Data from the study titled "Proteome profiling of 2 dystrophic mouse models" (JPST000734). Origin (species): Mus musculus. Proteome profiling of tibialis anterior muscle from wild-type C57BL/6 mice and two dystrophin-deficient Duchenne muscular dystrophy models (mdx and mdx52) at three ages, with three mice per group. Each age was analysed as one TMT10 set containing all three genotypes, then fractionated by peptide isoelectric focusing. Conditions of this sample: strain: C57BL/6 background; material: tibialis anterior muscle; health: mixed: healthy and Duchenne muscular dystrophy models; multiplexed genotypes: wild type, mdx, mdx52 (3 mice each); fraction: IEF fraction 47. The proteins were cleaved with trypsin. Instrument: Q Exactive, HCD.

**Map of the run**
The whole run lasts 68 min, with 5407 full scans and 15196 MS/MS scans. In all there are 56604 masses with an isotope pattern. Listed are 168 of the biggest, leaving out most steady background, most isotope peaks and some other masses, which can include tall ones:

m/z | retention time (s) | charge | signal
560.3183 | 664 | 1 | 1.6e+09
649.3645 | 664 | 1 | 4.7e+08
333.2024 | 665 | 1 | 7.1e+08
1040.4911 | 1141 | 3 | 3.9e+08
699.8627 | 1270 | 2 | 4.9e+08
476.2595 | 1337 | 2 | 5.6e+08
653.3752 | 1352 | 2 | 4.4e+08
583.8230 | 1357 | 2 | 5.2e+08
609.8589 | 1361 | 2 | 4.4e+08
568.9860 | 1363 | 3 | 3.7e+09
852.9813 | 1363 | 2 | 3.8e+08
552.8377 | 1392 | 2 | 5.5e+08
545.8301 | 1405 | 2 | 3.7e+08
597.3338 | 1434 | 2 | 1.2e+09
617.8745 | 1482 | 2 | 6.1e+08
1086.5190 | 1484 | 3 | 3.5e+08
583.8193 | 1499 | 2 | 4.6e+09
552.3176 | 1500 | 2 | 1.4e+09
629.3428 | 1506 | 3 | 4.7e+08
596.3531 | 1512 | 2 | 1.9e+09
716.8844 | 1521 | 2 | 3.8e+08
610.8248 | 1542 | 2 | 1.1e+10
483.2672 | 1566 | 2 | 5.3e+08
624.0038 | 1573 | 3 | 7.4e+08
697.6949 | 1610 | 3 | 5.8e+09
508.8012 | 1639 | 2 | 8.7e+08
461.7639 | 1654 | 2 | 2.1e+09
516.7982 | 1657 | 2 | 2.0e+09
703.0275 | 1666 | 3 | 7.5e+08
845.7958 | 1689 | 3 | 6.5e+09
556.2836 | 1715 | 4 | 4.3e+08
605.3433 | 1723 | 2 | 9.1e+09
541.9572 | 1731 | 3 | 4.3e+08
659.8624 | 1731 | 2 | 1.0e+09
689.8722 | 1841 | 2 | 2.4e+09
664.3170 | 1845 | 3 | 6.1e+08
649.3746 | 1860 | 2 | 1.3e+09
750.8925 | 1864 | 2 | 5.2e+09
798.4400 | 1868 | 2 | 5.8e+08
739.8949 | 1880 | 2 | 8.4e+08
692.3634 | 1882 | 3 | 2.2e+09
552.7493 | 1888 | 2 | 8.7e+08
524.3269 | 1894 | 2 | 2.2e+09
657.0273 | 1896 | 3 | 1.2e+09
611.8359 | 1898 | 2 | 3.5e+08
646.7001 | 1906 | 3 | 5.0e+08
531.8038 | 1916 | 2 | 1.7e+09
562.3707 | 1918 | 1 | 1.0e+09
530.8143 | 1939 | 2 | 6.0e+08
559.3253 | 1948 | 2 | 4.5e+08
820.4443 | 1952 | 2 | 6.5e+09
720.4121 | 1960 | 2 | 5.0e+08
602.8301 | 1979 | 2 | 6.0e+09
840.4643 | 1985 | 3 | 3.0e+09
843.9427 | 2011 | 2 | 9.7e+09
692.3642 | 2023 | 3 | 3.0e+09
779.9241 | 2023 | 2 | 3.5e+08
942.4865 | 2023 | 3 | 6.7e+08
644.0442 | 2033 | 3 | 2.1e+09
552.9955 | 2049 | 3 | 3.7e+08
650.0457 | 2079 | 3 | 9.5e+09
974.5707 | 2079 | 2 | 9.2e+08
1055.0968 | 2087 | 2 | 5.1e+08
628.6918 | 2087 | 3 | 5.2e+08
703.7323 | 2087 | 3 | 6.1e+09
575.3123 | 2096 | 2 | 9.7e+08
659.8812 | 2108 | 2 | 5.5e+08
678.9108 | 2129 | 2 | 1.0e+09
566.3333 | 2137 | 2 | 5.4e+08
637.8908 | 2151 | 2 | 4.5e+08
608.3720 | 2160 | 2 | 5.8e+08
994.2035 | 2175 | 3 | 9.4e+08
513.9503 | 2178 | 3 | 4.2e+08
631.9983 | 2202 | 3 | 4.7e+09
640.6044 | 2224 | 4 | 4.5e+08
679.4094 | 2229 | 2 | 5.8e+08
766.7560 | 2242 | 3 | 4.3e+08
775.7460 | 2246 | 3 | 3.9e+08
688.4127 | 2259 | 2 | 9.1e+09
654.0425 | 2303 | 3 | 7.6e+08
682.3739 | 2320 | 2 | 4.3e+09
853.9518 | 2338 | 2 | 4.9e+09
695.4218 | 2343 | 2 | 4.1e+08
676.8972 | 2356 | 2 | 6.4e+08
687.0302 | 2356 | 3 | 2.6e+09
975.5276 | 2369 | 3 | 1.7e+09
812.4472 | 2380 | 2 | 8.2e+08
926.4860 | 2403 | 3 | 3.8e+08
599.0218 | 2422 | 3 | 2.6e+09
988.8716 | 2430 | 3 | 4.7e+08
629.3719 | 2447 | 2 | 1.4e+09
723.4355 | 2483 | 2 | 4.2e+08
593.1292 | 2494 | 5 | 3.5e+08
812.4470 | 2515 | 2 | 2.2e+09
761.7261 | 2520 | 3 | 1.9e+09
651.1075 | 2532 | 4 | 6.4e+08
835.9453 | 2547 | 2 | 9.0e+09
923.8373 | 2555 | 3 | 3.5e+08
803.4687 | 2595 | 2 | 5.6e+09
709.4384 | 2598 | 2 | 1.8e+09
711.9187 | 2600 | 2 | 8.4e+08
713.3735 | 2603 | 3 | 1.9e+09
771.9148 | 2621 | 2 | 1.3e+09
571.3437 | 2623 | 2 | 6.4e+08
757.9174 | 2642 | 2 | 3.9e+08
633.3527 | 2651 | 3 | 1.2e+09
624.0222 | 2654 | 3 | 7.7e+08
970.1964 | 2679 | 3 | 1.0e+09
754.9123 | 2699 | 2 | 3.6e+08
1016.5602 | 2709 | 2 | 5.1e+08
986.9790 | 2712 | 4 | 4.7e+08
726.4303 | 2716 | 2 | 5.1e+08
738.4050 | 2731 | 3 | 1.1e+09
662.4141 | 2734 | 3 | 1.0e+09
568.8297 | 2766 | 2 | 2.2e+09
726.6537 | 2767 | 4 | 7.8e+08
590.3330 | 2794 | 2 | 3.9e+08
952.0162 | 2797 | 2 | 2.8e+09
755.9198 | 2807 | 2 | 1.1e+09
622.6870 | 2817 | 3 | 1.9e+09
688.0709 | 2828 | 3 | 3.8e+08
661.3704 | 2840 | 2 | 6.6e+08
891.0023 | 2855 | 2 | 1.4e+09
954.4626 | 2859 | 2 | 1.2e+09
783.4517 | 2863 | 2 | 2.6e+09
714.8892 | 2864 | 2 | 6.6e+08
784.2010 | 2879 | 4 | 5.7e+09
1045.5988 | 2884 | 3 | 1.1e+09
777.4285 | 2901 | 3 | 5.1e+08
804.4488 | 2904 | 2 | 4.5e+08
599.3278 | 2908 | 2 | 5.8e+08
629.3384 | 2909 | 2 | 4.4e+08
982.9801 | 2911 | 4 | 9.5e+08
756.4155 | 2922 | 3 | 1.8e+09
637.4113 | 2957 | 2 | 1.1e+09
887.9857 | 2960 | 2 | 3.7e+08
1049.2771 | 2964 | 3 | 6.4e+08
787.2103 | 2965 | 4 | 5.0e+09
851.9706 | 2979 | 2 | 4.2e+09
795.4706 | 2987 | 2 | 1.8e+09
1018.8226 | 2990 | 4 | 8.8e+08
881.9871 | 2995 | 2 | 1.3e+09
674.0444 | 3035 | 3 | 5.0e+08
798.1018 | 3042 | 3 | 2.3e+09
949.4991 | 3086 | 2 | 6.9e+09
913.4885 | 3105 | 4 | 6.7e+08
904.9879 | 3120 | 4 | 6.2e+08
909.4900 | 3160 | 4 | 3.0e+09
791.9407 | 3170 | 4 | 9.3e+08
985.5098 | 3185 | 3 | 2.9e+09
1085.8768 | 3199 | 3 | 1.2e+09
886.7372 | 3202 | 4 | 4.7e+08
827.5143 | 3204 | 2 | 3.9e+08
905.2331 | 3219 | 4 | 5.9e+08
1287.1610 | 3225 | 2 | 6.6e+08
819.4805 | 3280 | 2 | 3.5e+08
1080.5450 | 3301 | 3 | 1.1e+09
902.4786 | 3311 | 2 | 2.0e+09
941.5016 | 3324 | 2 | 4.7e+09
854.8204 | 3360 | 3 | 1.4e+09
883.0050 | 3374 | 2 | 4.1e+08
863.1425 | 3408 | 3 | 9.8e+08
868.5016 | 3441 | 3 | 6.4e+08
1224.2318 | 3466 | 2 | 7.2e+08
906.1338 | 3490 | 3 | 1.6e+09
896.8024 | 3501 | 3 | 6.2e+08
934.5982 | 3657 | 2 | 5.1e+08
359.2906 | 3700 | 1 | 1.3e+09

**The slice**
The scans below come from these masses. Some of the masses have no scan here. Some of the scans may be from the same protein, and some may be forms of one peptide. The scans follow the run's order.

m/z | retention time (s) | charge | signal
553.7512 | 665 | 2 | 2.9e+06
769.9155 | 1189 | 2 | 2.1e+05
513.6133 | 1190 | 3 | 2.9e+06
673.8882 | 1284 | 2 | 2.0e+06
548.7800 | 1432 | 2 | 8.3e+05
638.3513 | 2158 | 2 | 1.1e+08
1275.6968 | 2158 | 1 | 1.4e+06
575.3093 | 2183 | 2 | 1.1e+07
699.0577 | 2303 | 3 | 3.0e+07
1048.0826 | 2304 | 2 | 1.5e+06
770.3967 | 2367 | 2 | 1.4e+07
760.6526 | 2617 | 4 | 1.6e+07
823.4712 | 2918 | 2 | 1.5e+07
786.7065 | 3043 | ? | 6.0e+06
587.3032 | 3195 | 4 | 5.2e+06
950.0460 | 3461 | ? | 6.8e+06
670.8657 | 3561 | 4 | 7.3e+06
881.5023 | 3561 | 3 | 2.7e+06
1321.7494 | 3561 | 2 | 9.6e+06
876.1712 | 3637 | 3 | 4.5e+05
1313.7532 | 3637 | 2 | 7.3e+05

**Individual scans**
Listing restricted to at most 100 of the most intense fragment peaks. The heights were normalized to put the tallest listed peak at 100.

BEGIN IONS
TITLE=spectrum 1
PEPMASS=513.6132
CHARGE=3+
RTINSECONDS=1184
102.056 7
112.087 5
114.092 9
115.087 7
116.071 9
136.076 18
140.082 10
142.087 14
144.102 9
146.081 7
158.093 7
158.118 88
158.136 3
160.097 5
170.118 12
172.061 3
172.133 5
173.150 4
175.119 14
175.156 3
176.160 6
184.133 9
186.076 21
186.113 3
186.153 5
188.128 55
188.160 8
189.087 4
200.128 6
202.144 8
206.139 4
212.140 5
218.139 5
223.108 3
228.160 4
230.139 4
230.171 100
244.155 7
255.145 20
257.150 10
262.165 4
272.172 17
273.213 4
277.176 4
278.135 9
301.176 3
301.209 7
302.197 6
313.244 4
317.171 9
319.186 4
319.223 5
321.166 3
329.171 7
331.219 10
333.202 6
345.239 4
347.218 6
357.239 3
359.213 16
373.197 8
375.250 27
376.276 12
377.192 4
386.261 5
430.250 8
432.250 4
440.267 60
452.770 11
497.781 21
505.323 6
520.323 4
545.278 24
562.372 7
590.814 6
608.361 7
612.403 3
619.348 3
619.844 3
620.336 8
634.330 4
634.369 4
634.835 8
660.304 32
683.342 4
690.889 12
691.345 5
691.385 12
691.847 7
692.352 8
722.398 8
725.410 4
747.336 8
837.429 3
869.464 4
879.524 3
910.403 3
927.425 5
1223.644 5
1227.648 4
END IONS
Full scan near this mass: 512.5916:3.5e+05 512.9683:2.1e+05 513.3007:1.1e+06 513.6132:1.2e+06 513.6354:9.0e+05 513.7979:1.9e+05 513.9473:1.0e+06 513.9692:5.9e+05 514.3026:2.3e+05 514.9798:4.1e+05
Fragment annotation:
y1	175.119
y2	272.172
y5	879.524
y5++	440.267
y6++	497.781
y8++	590.814
b1	359.213
b2	430.250
b3	545.278
b4	660.304
b5	747.336
b6	910.403
b7++	634.330
y1-NH3	158.093
y2-NH3	255.145
y3-NH3	612.403
a1	331.219
internal-SYK(+229.16)	608.361
immonium E	102.056
immonium R-NH3	112.087
immonium Y	136.076
cleaved tag	230.171
Likeliest peptide: (+229.16)-EADDSYK(+229.16)PR (confidence 99%)
Protein: Telomerase protein component 1 (Tep1, P97499)

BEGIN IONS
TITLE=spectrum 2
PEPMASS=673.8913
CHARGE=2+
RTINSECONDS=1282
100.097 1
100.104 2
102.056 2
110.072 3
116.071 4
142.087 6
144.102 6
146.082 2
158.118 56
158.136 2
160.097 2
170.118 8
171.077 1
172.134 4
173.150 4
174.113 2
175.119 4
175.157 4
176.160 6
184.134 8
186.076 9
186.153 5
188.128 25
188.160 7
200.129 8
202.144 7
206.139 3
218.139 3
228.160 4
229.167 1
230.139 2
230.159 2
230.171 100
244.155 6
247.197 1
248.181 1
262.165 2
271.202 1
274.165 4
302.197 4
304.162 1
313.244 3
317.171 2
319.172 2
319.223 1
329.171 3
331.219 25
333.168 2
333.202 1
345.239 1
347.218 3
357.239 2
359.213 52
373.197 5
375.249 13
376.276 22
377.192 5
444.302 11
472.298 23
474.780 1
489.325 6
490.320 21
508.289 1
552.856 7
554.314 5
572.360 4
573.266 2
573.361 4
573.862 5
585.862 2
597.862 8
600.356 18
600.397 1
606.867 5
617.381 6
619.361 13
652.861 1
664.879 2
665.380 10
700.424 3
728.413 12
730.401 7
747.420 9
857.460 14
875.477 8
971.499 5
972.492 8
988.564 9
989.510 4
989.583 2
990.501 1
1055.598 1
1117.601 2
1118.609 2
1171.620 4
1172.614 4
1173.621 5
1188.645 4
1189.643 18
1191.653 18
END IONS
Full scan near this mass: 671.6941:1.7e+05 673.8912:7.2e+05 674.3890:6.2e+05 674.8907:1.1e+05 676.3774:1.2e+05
Fragment annotation:
y1	376.276
y2	490.320
y3	619.361
y4	747.420
y5	875.477
y6	988.564
b1	359.213
b2	472.298
b3	600.356
b4	728.413
b5	857.460
b6	971.499
y4-NH3	730.401
a1	331.219
a2	444.302
a3	572.360
a4	700.424
p-H2O++	664.879
p-NH3++	665.380
immonium E	102.056
cleaved tag	230.171
Likeliest peptide: (+229.16)-ELQQENK(+229.16) (confidence 99%)
Protein: FGFR1 oncogene partner 2 homolog (Fgfr1op2, Q9CRA9)

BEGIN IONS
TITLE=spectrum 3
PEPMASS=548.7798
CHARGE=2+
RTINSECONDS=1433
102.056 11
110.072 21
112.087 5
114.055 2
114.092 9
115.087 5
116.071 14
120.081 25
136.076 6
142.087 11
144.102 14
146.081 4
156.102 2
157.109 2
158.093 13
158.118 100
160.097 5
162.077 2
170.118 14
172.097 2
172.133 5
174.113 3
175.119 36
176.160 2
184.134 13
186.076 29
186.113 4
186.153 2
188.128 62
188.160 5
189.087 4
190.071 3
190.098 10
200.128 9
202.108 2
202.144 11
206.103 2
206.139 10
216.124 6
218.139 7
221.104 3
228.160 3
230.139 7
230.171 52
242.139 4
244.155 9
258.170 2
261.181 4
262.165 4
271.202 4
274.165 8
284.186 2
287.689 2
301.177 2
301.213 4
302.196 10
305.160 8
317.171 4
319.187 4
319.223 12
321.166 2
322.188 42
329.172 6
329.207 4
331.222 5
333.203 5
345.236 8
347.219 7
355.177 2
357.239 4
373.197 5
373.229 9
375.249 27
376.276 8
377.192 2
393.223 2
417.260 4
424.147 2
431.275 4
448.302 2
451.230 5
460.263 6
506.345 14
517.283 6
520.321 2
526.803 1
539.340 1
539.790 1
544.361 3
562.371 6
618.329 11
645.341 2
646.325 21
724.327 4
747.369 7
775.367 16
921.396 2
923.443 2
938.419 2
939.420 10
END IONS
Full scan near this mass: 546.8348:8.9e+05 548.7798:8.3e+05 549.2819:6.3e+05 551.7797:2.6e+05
Fragment annotation:
y1	175.119
y2	322.188
y3	451.230
y6	724.327
b1	373.229
b2	460.263
b3	517.283
b4	646.325
b5	775.367
y1-H2O	157.109
y1-NH3	158.093
y2-NH3	305.160
a1	345.236
a4	618.329
a5	747.369
immonium E	102.056
immonium R-NH3	112.087
immonium F	120.081
cleaved tag	230.171
Likeliest peptide: (+229.16)-E(+14.02)SGEEFR (confidence 90%)
Protein: Alpha-2-macroglobulin receptor-associated protein (Lrpap1, P55302)

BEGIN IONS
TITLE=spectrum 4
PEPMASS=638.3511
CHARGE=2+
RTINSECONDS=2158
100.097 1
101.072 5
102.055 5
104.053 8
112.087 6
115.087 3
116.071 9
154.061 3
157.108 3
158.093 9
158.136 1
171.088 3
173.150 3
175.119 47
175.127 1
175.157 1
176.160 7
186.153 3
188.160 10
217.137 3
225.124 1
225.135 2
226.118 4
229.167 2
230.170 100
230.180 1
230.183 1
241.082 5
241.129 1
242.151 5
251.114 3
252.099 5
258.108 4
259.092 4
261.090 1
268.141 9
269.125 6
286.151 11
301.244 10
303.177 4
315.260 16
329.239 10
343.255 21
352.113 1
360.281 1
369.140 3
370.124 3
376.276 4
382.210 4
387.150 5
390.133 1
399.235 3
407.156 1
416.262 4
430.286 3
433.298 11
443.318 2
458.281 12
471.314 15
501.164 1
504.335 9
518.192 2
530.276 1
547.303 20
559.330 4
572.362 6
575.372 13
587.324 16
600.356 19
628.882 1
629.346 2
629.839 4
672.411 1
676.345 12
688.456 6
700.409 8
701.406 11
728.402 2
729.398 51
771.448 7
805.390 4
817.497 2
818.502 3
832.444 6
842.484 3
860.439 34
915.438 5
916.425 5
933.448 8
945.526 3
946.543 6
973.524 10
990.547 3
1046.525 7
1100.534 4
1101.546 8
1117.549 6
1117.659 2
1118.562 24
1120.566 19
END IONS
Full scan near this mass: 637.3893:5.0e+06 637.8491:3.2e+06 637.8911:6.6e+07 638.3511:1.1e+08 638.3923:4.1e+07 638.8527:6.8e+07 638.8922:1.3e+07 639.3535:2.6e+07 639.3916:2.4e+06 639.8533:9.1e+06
Fragment annotation:
y1	175.119
y2	303.177
y3	416.262
y4	547.303
y5	676.345
y6	805.390
y7	933.448
b1	343.255
b2	471.314
b3	600.356
b4	729.398
b5	860.439
b6	973.524
y1-H2O	157.108
y1-NH3	158.093
y2-NH3	286.151
y3-NH3	399.235
y4-NH3	530.276
y7-H2O	915.438
y7-NH3	916.425
a1	315.260
a2	443.318
a3	572.362
a4	701.406
a5	832.444
a6	945.526
p-H2O++	629.346
p-NH3++	629.839
internal-EE-H2O	241.082
internal-LQ	242.151
internal-QE	258.108
internal-EE	259.092
internal-EM	261.090
internal-QEE-H2O	369.140
internal-QEE	387.150
internal-EEM	390.133
internal-QEEM	518.192
immonium Q	101.072
immonium E	102.055
immonium M	104.053
immonium R-NH3	112.087
cleaved tag	230.170
Likeliest peptide: (+229.16)-LQEEMLQR (confidence 99%)
Protein: Vimentin (Vim, P20152)
Probably mixed in: (+229.16)-VEEIAAGK(+229.16), charge 2, m/z 637.89; its peaks: y1 376.276, y2 433.298, b2 458.281, y3 504.335, y4 575.372, b3 587.324, y5 688.456, b4 700.409, b5 771.448, y6 817.497, b6 842.484, y7 946.543

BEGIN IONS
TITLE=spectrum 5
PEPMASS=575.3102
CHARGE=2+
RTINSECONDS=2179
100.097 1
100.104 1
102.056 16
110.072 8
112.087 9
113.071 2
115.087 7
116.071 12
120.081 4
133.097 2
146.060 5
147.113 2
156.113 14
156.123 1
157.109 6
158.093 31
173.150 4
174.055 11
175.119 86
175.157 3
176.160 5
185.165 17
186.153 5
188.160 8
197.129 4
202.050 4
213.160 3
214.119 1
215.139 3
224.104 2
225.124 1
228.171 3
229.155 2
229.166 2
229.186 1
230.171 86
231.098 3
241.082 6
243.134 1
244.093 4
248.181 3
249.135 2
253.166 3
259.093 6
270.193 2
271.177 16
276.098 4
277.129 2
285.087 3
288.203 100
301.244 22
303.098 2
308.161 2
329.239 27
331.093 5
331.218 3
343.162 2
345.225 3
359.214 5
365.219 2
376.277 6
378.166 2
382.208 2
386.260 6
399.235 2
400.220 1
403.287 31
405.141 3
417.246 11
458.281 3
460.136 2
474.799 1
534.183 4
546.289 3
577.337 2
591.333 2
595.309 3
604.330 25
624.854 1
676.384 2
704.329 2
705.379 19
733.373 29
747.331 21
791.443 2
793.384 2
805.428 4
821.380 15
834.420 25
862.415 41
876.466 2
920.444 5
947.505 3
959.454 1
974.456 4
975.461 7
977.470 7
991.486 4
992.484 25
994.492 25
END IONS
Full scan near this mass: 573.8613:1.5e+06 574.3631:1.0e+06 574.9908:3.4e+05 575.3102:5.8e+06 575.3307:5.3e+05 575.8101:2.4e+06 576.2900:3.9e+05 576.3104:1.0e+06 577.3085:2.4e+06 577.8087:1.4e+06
Fragment annotation:
y1	175.119
y2	288.203
y3	417.246
y4	546.289
y6	821.380
b1	329.239
b2	386.260
b3	604.330
b4	733.373
b5	862.415
y1-H2O	157.109
y1-NH3	158.093
y2-H2O	270.193
y2-NH3	271.177
y3-H2O	399.235
y3-NH3	400.220
y5-NH3	747.331
a1	301.244
a4	705.379
a5	834.420
internal-EL-CO	215.139
internal-EL-H2O	225.124
internal-EE-CO	231.098
internal-EE-H2O	241.082
internal-EL	243.134
internal-EE	259.093
internal-GW(+31.99)	276.098
internal-GW(+31.99)E	405.141
internal-GW(+31.99)EE	534.183
immonium E	102.056
immonium R-NH3	112.087
cleaved tag	230.171
Likeliest peptide: (+229.16)-VGW(+31.99)EELR (confidence 90%)
Protein: Reticulocalbin-3 (Rcn3, Q8BH97)

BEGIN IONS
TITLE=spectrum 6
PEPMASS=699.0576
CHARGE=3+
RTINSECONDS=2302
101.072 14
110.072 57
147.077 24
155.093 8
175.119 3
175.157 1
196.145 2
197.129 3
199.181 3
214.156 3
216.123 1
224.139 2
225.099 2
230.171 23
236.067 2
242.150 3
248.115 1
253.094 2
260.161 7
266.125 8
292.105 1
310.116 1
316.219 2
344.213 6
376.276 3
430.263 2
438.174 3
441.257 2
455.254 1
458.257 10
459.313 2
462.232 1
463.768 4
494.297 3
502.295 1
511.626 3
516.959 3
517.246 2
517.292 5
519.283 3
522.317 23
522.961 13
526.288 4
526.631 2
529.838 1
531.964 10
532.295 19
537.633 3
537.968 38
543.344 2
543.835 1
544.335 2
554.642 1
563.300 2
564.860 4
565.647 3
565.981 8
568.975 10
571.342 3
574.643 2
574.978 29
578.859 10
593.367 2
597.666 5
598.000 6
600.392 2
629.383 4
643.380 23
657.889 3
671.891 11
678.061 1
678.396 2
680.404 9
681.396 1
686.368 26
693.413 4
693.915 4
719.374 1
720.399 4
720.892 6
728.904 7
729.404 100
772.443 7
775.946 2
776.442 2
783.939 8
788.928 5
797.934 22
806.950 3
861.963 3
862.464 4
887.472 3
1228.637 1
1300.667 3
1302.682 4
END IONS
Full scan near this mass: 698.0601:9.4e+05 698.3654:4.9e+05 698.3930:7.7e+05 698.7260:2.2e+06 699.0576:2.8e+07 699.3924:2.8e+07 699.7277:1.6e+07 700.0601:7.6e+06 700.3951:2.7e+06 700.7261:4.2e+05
Fragment annotation:
y1	147.077
y2	260.161
b1	344.213
b2	458.257
b3	571.342
b4	686.368
b5++	522.317
b6++	578.859
b7++	643.380
b8++	671.891
b9++	729.404
b10++	797.934
b11++	861.963
y2-H2O	242.150
b9-H2O++	720.399
b9-NH3++	720.892
b10-H2O++	788.928
a1	316.219
a2	430.263
a3	543.344
internal-DH-CO	225.099
internal-DH	253.094
internal-HQ	266.125
internal-GDH	310.116
internal-GDHQ	438.174
internal-K(+229.16)LE	600.392
immonium Q	101.072
immonium H	110.072
cleaved tag	230.171
b11++ isotope	862.464
Likeliest peptide: (+229.16)-NNIDK(+229.16)LEGDHQLIQ (confidence 99%)
Protein: Alpha-actinin-2 (Actn2, Q9JI91)

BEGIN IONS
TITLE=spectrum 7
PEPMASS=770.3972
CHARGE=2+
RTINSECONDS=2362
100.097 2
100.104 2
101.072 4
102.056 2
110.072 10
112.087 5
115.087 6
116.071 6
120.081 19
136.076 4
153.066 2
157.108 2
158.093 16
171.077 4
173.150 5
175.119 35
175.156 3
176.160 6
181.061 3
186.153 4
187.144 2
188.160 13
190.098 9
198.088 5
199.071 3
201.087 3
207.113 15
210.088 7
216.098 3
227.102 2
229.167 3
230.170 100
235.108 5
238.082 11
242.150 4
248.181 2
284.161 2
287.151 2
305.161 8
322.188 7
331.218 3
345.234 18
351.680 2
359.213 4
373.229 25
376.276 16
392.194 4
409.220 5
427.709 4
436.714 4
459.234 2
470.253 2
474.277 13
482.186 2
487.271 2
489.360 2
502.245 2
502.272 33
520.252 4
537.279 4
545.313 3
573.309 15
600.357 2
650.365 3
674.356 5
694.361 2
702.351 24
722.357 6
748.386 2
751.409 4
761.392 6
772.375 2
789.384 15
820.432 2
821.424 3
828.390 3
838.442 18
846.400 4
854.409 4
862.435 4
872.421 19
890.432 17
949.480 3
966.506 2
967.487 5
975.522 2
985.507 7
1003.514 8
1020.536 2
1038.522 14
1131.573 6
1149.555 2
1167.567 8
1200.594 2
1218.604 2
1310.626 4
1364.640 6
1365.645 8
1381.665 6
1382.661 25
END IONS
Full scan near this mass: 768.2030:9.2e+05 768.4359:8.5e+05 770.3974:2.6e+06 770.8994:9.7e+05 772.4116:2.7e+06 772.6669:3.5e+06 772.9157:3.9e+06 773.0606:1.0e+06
Fragment annotation:
y1	175.119
y2	322.188
y3	409.220
y4	537.279
y5	650.365
y6	751.409
y7	838.442
y8	967.487
y9	1038.522
y10	1167.567
b1	373.229
b2	502.272
b3	573.309
b4	702.351
b5	789.384
b6	890.432
b7	1003.514
b8	1131.573
b9	1218.604
y1-H2O	157.108
y1-NH3	158.093
y2-NH3	305.161
y3-NH3	392.194
y4-NH3	520.252
y7-H2O	820.432
y7-NH3	821.424
y8-H2O	949.480
y10-H2O	1149.555
b6-H2O	872.421
b7-H2O	985.507
b9-H2O	1200.594
a1	345.234
a2	474.277
a3	545.313
a4	674.356
a6	862.435
a7	975.522
p-H2O++	761.392
internal-QS-H2O	198.088
internal-EA	201.087
internal-SF-CO	207.113
internal-QS	216.098
internal-SF	235.108
internal-LQ	242.150
immonium Q	101.072
immonium E	102.056
immonium R-NH3	112.087
immonium F	120.081
cleaved tag	230.170
Likeliest peptide: (+229.16)-E(+14.02)EAESTLQSFR (confidence 90%)
Protein: Vimentin (Vim, P20152)

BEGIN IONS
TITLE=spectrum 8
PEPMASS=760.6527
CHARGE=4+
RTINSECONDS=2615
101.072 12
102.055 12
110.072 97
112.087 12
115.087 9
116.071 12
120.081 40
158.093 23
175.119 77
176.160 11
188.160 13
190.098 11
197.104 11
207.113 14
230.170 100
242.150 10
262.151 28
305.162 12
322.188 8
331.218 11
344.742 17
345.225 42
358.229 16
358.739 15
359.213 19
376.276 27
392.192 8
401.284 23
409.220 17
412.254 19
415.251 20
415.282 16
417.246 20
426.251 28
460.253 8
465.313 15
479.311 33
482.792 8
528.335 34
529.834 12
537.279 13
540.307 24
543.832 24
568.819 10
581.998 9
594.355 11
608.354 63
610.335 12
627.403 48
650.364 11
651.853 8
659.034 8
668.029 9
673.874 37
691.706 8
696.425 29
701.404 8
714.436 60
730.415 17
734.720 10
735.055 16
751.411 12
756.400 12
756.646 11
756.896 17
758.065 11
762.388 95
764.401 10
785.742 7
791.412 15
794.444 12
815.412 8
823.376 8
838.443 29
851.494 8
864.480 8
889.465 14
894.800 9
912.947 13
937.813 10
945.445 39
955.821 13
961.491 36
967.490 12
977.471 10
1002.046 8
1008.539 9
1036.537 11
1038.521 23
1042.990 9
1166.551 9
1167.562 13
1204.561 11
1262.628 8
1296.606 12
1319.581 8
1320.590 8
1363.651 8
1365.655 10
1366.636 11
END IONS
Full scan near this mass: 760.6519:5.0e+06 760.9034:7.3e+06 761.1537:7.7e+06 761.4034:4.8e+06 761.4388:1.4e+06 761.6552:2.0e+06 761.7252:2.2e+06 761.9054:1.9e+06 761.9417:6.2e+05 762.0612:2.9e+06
Compared with scan 7, the neutral mass is about 1499.80 Da heavier. The peaks in common include that scan's y3, y4, y5, y6, y7, y8, y9 and y10.
Fragment annotation:
y1	175.119
y2	322.188
y3	409.220
y4	537.279
y5	650.364
y6	751.411
y7	838.443
y8	967.490
y9	1038.521
y10	1167.562
y11	1296.606
y15++	912.947
y16++	977.471
b1	359.213
b2++	358.739
b3++	415.282
b4++	479.311
b5++	543.832
b6++	608.354
b7++	673.874
b8++	730.415
b9++	794.444
b10+++	581.998
b12+++	668.029
b13+++	691.706
b14+++	734.720
b20+++	955.821
y1-NH3	158.093
y2-NH3	305.162
y3-NH3	392.192
a1	331.218
p-NH3++++	756.400
immonium Q	101.072
immonium E	102.055
immonium R-NH3	112.087
immonium F	120.081
cleaved tag	230.170
b14+++ isotope	735.055
p-NH3++++ isotope	756.646
p-NH3++++ 2nd isotope	756.896
Likeliest peptide: (+229.16)-EK(+229.16)LQEEMLQREEAESTLQSFR (confidence 99%)
Protein: Vimentin (Vim, P20152)

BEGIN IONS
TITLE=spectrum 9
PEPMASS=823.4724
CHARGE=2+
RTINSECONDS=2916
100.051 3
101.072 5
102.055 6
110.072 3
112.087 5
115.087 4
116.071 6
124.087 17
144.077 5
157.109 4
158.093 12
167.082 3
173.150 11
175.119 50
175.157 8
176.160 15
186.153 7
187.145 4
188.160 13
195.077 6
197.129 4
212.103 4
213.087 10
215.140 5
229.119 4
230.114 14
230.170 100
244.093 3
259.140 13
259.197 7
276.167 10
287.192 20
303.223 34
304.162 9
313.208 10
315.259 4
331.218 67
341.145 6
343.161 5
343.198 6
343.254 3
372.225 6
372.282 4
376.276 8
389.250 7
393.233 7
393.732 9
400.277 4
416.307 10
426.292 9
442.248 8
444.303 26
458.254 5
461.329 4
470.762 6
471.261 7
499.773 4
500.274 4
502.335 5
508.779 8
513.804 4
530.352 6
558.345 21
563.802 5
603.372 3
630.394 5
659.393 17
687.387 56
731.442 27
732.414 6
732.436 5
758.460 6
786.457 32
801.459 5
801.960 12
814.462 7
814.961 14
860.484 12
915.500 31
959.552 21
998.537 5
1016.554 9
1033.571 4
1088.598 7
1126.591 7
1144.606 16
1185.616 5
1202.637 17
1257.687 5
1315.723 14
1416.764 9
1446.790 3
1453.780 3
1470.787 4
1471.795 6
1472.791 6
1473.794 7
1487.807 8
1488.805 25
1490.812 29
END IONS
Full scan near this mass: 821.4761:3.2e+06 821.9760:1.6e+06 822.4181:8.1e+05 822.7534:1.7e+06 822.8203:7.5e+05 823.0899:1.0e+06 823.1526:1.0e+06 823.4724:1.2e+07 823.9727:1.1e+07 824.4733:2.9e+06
Fragment annotation:
y1	175.119
y2	276.167
y3	389.250
y4	502.335
y5	630.394
y6	731.442
y7	860.484
y8	959.552
y9	1088.598
y10	1202.637
y11	1315.723
b1	331.218
b2	444.303
b3	558.345
b4	687.387
b5	786.457
b6	915.500
b7	1016.554
b8	1144.606
b9	1257.687
y1-H2O	157.109
y1-NH3	158.093
y2-NH3	259.140
y3-NH3	372.225
y10-NH3	1185.616
b2-H2O	426.292
b7-H2O	998.537
b8-H2O	1126.591
a1	303.223
a2	416.307
a3	530.352
a4	659.393
a5	758.460
p-H2O++	814.462
p-NH3++	814.961
internal-LT-CO	187.145
internal-LT-H2O	197.129
internal-TQ-H2O	212.103
internal-LT	215.140
internal-EV	229.119
internal-TQ	230.114
internal-NE	244.093
internal-NEV	343.161
internal-TQI	343.198
immonium Q	101.072
immonium E	102.055
immonium R-NH3	112.087
cleaved tag	230.170
Likeliest peptide: (+229.16)-TINEVETQILTR (confidence 99%)
Protein: Alpha-actinin-2 (Actn2, Q9JI91)

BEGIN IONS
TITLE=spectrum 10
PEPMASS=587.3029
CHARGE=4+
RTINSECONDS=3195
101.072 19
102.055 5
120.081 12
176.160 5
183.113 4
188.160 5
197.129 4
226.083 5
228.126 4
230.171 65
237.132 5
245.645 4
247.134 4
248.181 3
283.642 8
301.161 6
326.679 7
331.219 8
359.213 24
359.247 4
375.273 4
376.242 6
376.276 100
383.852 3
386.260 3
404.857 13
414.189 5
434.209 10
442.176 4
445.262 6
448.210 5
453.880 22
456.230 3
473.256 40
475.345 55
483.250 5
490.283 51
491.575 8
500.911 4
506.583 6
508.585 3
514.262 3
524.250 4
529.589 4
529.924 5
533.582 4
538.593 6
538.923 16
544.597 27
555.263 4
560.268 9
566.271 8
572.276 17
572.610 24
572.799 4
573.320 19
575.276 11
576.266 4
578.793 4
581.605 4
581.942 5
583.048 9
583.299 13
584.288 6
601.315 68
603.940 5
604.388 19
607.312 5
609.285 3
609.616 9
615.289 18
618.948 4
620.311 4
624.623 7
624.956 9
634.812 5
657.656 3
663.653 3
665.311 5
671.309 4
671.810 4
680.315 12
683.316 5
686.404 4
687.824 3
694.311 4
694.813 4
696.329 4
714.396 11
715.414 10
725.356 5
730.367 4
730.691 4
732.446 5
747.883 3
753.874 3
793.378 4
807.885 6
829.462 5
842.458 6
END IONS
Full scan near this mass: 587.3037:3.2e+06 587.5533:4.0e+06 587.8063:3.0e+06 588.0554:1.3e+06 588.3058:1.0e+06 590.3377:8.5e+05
Fragment annotation: none
Likeliest peptide: none found

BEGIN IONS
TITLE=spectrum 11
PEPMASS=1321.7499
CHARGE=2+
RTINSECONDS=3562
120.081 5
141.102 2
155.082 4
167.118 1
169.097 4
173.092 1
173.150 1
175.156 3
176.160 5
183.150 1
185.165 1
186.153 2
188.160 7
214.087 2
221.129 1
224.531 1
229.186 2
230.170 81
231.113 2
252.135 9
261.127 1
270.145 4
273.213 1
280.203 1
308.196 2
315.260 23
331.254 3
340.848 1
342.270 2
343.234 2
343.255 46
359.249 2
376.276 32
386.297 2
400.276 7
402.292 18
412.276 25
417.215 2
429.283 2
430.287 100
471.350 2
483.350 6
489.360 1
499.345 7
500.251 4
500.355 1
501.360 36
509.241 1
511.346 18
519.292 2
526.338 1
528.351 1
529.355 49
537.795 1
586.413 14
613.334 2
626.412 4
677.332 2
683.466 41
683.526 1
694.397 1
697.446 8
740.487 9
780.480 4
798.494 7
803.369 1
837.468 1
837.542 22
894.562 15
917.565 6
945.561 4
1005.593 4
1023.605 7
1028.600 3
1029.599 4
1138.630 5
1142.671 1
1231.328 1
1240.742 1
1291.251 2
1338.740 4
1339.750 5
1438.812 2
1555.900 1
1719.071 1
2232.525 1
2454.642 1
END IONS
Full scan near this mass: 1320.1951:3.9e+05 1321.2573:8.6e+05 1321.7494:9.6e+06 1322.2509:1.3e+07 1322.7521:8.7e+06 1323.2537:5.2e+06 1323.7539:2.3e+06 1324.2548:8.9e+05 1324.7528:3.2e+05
Fragment annotation:
y1	376.276
y2	489.360
y3	586.413
y4	683.466
y5	740.487
y6	837.542
y7	894.562
y8	1023.605
y9	1138.630
y11	1338.740
b1	343.255
b2	430.287
b3	529.355
b4	626.412
b5	697.446
b6	798.494
b7	945.561
y1-NH3	359.249
y2-H2O	471.350
y8-H2O	1005.593
b2-H2O	412.276
b3-H2O	511.346
b6-H2O	780.480
b8-CH4SO	1028.600
b13-CH4SO	1555.900
a1	315.260
a2	402.292
a3	501.360
a7	917.565
internal-PA-CO	141.102
internal-GP	155.082
internal-PA	169.097
internal-AT	173.092
internal-PGP	252.135
internal-M(+15.99)L	261.127
internal-PAT	270.145
internal-PPI	308.196
internal-PATF	417.215
internal-TFM(+15.99)L	509.241
internal-PATFM(+15.99)L	677.332
immonium F	120.081
cleaved tag	230.170
b8-CH4SO isotope	1029.599
y11 isotope	1339.750
Likeliest peptide: (+229.16)-LSVPATFM(+15.99)LVSLDEGPGPPIK(+229.16) (confidence 99%)
Protein: Ubiquitin carboxyl-terminal hydrolase 9X (Usp9x, P70398)

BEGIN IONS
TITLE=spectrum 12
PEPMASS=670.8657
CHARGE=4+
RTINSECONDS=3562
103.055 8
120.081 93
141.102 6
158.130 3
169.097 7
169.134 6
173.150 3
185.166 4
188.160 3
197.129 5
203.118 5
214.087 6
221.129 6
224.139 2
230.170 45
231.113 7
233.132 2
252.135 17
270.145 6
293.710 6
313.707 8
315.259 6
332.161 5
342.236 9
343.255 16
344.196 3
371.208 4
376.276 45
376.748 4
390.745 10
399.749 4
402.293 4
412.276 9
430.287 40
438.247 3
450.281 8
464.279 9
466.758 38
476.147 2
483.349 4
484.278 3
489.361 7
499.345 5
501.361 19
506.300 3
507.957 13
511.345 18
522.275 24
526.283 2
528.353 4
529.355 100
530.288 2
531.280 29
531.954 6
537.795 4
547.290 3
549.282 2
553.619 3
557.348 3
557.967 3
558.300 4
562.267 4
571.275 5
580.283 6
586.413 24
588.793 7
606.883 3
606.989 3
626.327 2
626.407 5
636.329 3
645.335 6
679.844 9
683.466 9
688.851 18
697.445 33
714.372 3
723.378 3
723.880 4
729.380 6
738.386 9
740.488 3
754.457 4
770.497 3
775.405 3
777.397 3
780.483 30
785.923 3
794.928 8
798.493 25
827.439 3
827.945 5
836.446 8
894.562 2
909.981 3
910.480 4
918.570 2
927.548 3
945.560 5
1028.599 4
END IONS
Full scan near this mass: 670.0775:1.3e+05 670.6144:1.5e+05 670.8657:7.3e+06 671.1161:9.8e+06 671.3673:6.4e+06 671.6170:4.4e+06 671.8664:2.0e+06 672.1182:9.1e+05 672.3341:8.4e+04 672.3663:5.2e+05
Relative to scan 11, this peptide measures about 37.95 Da heavier. Shared peaks include that scan's b6, b7, y1, y2, y3, y4, y5 and y7.
Fragment annotation:
y1	376.276
y2	489.361
y3	586.413
y3++	293.710
y4	683.466
y4++	342.236
y5	740.488
y7	894.562
y8++	531.280
y9++	588.793
y10++	645.335
y11++	688.851
y12++	738.386
y13++	794.928
b1	343.255
b2	430.287
b3	529.355
b4	626.407
b5	697.445
b6	798.493
b7	945.560
y8-H2O++	522.275
y9-NH3++	580.283
y10-H2O++	636.329
y11-H2O++	679.844
y12-H2O++	729.380
y13-H2O++	785.923
b2-H2O	412.276
b3-H2O	511.345
b6-H2O	780.483
b7-H2O	927.548
b8-CH4SO	1028.599
a1	315.259
a2	402.293
a3	501.361
a6	770.497
internal-PA-CO	141.102
internal-PA	169.097
internal-VP-CO	169.134
internal-VP	197.129
internal-PGP	252.135
internal-PAT	270.145
immonium F	120.081
cleaved tag	230.170
Likeliest peptide: (+229.16)-LSVPATFM(+15.99)LVSLDEGPGPPIK(+229.16) with a calcium ion in place of two protons (+37.947 Da); the site is not settled (confidence 90%)
Protein: Ubiquitin carboxyl-terminal hydrolase 9X (Usp9x, P70398)

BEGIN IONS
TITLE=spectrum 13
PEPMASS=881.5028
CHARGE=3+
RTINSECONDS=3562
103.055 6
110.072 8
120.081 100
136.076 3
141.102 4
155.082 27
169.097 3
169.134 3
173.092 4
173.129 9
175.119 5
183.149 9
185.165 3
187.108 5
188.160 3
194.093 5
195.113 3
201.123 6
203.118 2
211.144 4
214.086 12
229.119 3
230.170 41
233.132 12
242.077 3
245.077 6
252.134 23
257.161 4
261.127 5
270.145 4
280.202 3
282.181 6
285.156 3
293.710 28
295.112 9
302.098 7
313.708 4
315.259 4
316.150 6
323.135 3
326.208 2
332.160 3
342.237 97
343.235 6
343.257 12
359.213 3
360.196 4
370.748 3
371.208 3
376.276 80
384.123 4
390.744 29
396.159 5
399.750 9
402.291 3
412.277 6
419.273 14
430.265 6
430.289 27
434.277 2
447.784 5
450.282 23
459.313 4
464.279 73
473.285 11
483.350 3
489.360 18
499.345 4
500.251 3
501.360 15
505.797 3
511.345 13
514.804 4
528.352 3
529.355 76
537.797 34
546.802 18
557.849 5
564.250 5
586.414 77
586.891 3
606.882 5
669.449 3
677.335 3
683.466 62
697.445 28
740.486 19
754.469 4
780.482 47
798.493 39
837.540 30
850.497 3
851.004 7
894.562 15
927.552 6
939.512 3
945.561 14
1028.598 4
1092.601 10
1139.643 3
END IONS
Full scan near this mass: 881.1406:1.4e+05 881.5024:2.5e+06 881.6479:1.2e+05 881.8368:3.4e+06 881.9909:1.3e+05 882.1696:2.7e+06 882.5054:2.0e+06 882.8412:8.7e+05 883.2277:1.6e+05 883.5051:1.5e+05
The same neutral mass as scan 11, in a different charge state and at about the same time. Recurring here: scan 11's b7, y1, y2, y3, y4, y5, y6 and y7.
Fragment annotation:
y1	376.276
y2	489.360
y3	586.414
y3++	293.710
y4	683.466
y4++	342.237
y5	740.486
y5++	370.748
y6	837.540
y6++	419.273
y7	894.562
y7++	447.784
b1	343.257
b2	430.289
b3	529.355
b5	697.445
b6	798.493
b7	945.561
b8	1092.601
b2-H2O	412.277
b3-H2O	511.345
b6-H2O	780.482
b7-H2O	927.552
b8-CH4SO	1028.598
a1	315.259
a2	402.291
a3	501.360
a5	669.449
internal-PA-CO	141.102
internal-GP	155.082
internal-PA	169.097
internal-AT	173.092
internal-SL-CO	173.129
internal-PI-CO	183.149
internal-SV	187.108
internal-PP	195.113
internal-SL	201.123
internal-PI	211.144
internal-LD	229.119
internal-M(+15.99)L-CO	233.132
internal-DE	245.077
internal-PGP	252.134
internal-M(+15.99)L	261.127
internal-PAT	270.145
internal-FM(+15.99)	295.112
internal-DEG	302.098
internal-SLD	316.150
internal-M(+15.99)LV	360.196
internal-TFM(+15.99)	396.159
internal-PATFM(+15.99)	564.250
internal-PATFM(+15.99)L	677.335
immonium F	120.081
cleaved tag	230.170
Likeliest peptide: (+229.16)-LSVPATFM(+15.99)LVSLDEGPGPPIK(+229.16) (confidence 99%)
Protein: Ubiquitin carboxyl-terminal hydrolase 9X (Usp9x, P70398)

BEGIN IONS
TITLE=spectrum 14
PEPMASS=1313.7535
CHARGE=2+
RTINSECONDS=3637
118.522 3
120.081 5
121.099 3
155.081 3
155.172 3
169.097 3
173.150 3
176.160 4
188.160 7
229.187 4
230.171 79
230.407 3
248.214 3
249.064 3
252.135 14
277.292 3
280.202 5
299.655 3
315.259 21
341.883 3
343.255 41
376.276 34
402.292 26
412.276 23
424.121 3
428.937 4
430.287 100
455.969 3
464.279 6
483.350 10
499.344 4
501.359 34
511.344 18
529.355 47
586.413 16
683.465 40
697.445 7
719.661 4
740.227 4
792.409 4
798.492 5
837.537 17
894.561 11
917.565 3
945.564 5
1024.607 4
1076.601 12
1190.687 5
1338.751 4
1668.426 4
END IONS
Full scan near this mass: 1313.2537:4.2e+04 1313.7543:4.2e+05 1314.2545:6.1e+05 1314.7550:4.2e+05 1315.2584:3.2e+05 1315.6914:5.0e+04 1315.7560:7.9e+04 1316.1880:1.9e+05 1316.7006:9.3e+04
Against scan 11, this peptide measures about 15.99 Da lighter. Shared peaks include that scan's b6, b7, y1, y3, y4, y6, y7 and y11.
Fragment annotation:
y1	376.276
y3	586.413
y4	683.465
y6	837.537
y7	894.561
y11	1338.751
b1	343.255
b2	430.287
b3	529.355
b5	697.445
b6	798.492
b7	945.564
b8	1076.601
b2-H2O	412.276
b3-H2O	511.344
a1	315.259
a2	402.292
a3	501.359
a7	917.565
internal-GP	155.081
internal-PA	169.097
internal-PGP	252.135
immonium F	120.081
cleaved tag	230.171
Likeliest peptide: (+229.16)-LSVPATFMLVSLDEGPGPPIK(+229.16) (confidence 99%)
Protein: Ubiquitin carboxyl-terminal hydrolase 9X (Usp9x, P70398)

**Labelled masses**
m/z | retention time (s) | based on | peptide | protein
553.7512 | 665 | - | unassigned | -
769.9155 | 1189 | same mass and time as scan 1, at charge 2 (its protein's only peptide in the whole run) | (+229.16)-EADDSYK(+229.16)PR | Tep1 (rests on one peptide)
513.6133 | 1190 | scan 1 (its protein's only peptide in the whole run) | (+229.16)-EADDSYK(+229.16)PR | Tep1 (rests on one peptide)
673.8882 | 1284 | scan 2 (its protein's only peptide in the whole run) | (+229.16)-ELQQENK(+229.16) | Fgfr1op2 (rests on one peptide)
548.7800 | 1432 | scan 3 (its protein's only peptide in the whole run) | (+229.16)-E(+14.02)SGEEFR | Lrpap1 (rests on one peptide)
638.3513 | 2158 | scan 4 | (+229.16)-LQEEMLQR | Vim
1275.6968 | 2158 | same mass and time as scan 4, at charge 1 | (+229.16)-LQEEMLQR | Vim
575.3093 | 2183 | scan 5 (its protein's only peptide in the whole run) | (+229.16)-VGW(+31.99)EELR | Rcn3 (rests on one peptide)
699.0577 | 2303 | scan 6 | (+229.16)-NNIDK(+229.16)LEGDHQLIQ | Actn2
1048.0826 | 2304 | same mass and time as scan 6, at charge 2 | (+229.16)-NNIDK(+229.16)LEGDHQLIQ | Actn2
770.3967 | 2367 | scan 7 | (+229.16)-E(+14.02)EAESTLQSFR | Vim
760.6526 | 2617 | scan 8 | (+229.16)-EK(+229.16)LQEEMLQREEAESTLQSFR | Vim
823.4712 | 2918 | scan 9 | (+229.16)-TINEVETQILTR | Actn2
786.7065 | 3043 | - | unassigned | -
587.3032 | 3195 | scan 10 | unassigned | -
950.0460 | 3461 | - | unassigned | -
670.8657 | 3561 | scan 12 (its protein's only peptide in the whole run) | (+229.16)-LSVPATFM(+15.99)LVSLDEGPGPPIK(+229.16) with a calcium ion in place of two protons (+37.947 Da) (unlocalised) | Usp9x (rests on one peptide)
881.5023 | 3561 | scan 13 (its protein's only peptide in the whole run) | (+229.16)-LSVPATFM(+15.99)LVSLDEGPGPPIK(+229.16) | Usp9x (rests on one peptide)
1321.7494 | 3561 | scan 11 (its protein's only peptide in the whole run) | (+229.16)-LSVPATFM(+15.99)LVSLDEGPGPPIK(+229.16) | Usp9x (rests on one peptide)
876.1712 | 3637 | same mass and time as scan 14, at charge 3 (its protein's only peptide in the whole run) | (+229.16)-LSVPATFMLVSLDEGPGPPIK(+229.16) | Usp9x (rests on one peptide)
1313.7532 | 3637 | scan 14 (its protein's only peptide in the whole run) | (+229.16)-LSVPATFMLVSLDEGPGPPIK(+229.16) | Usp9x (rests on one peptide)

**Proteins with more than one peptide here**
- Scans 4, 7 and 8: 3 peptides of Vimentin (Vim, P20152). These scans cover residues 187-207 of its 466 residues.
- Scans 6 and 9: 2 peptides of Alpha-actinin-2 (Actn2, Q9JI91). These scans cover residues 690-703 and 734-745 of its 894 residues.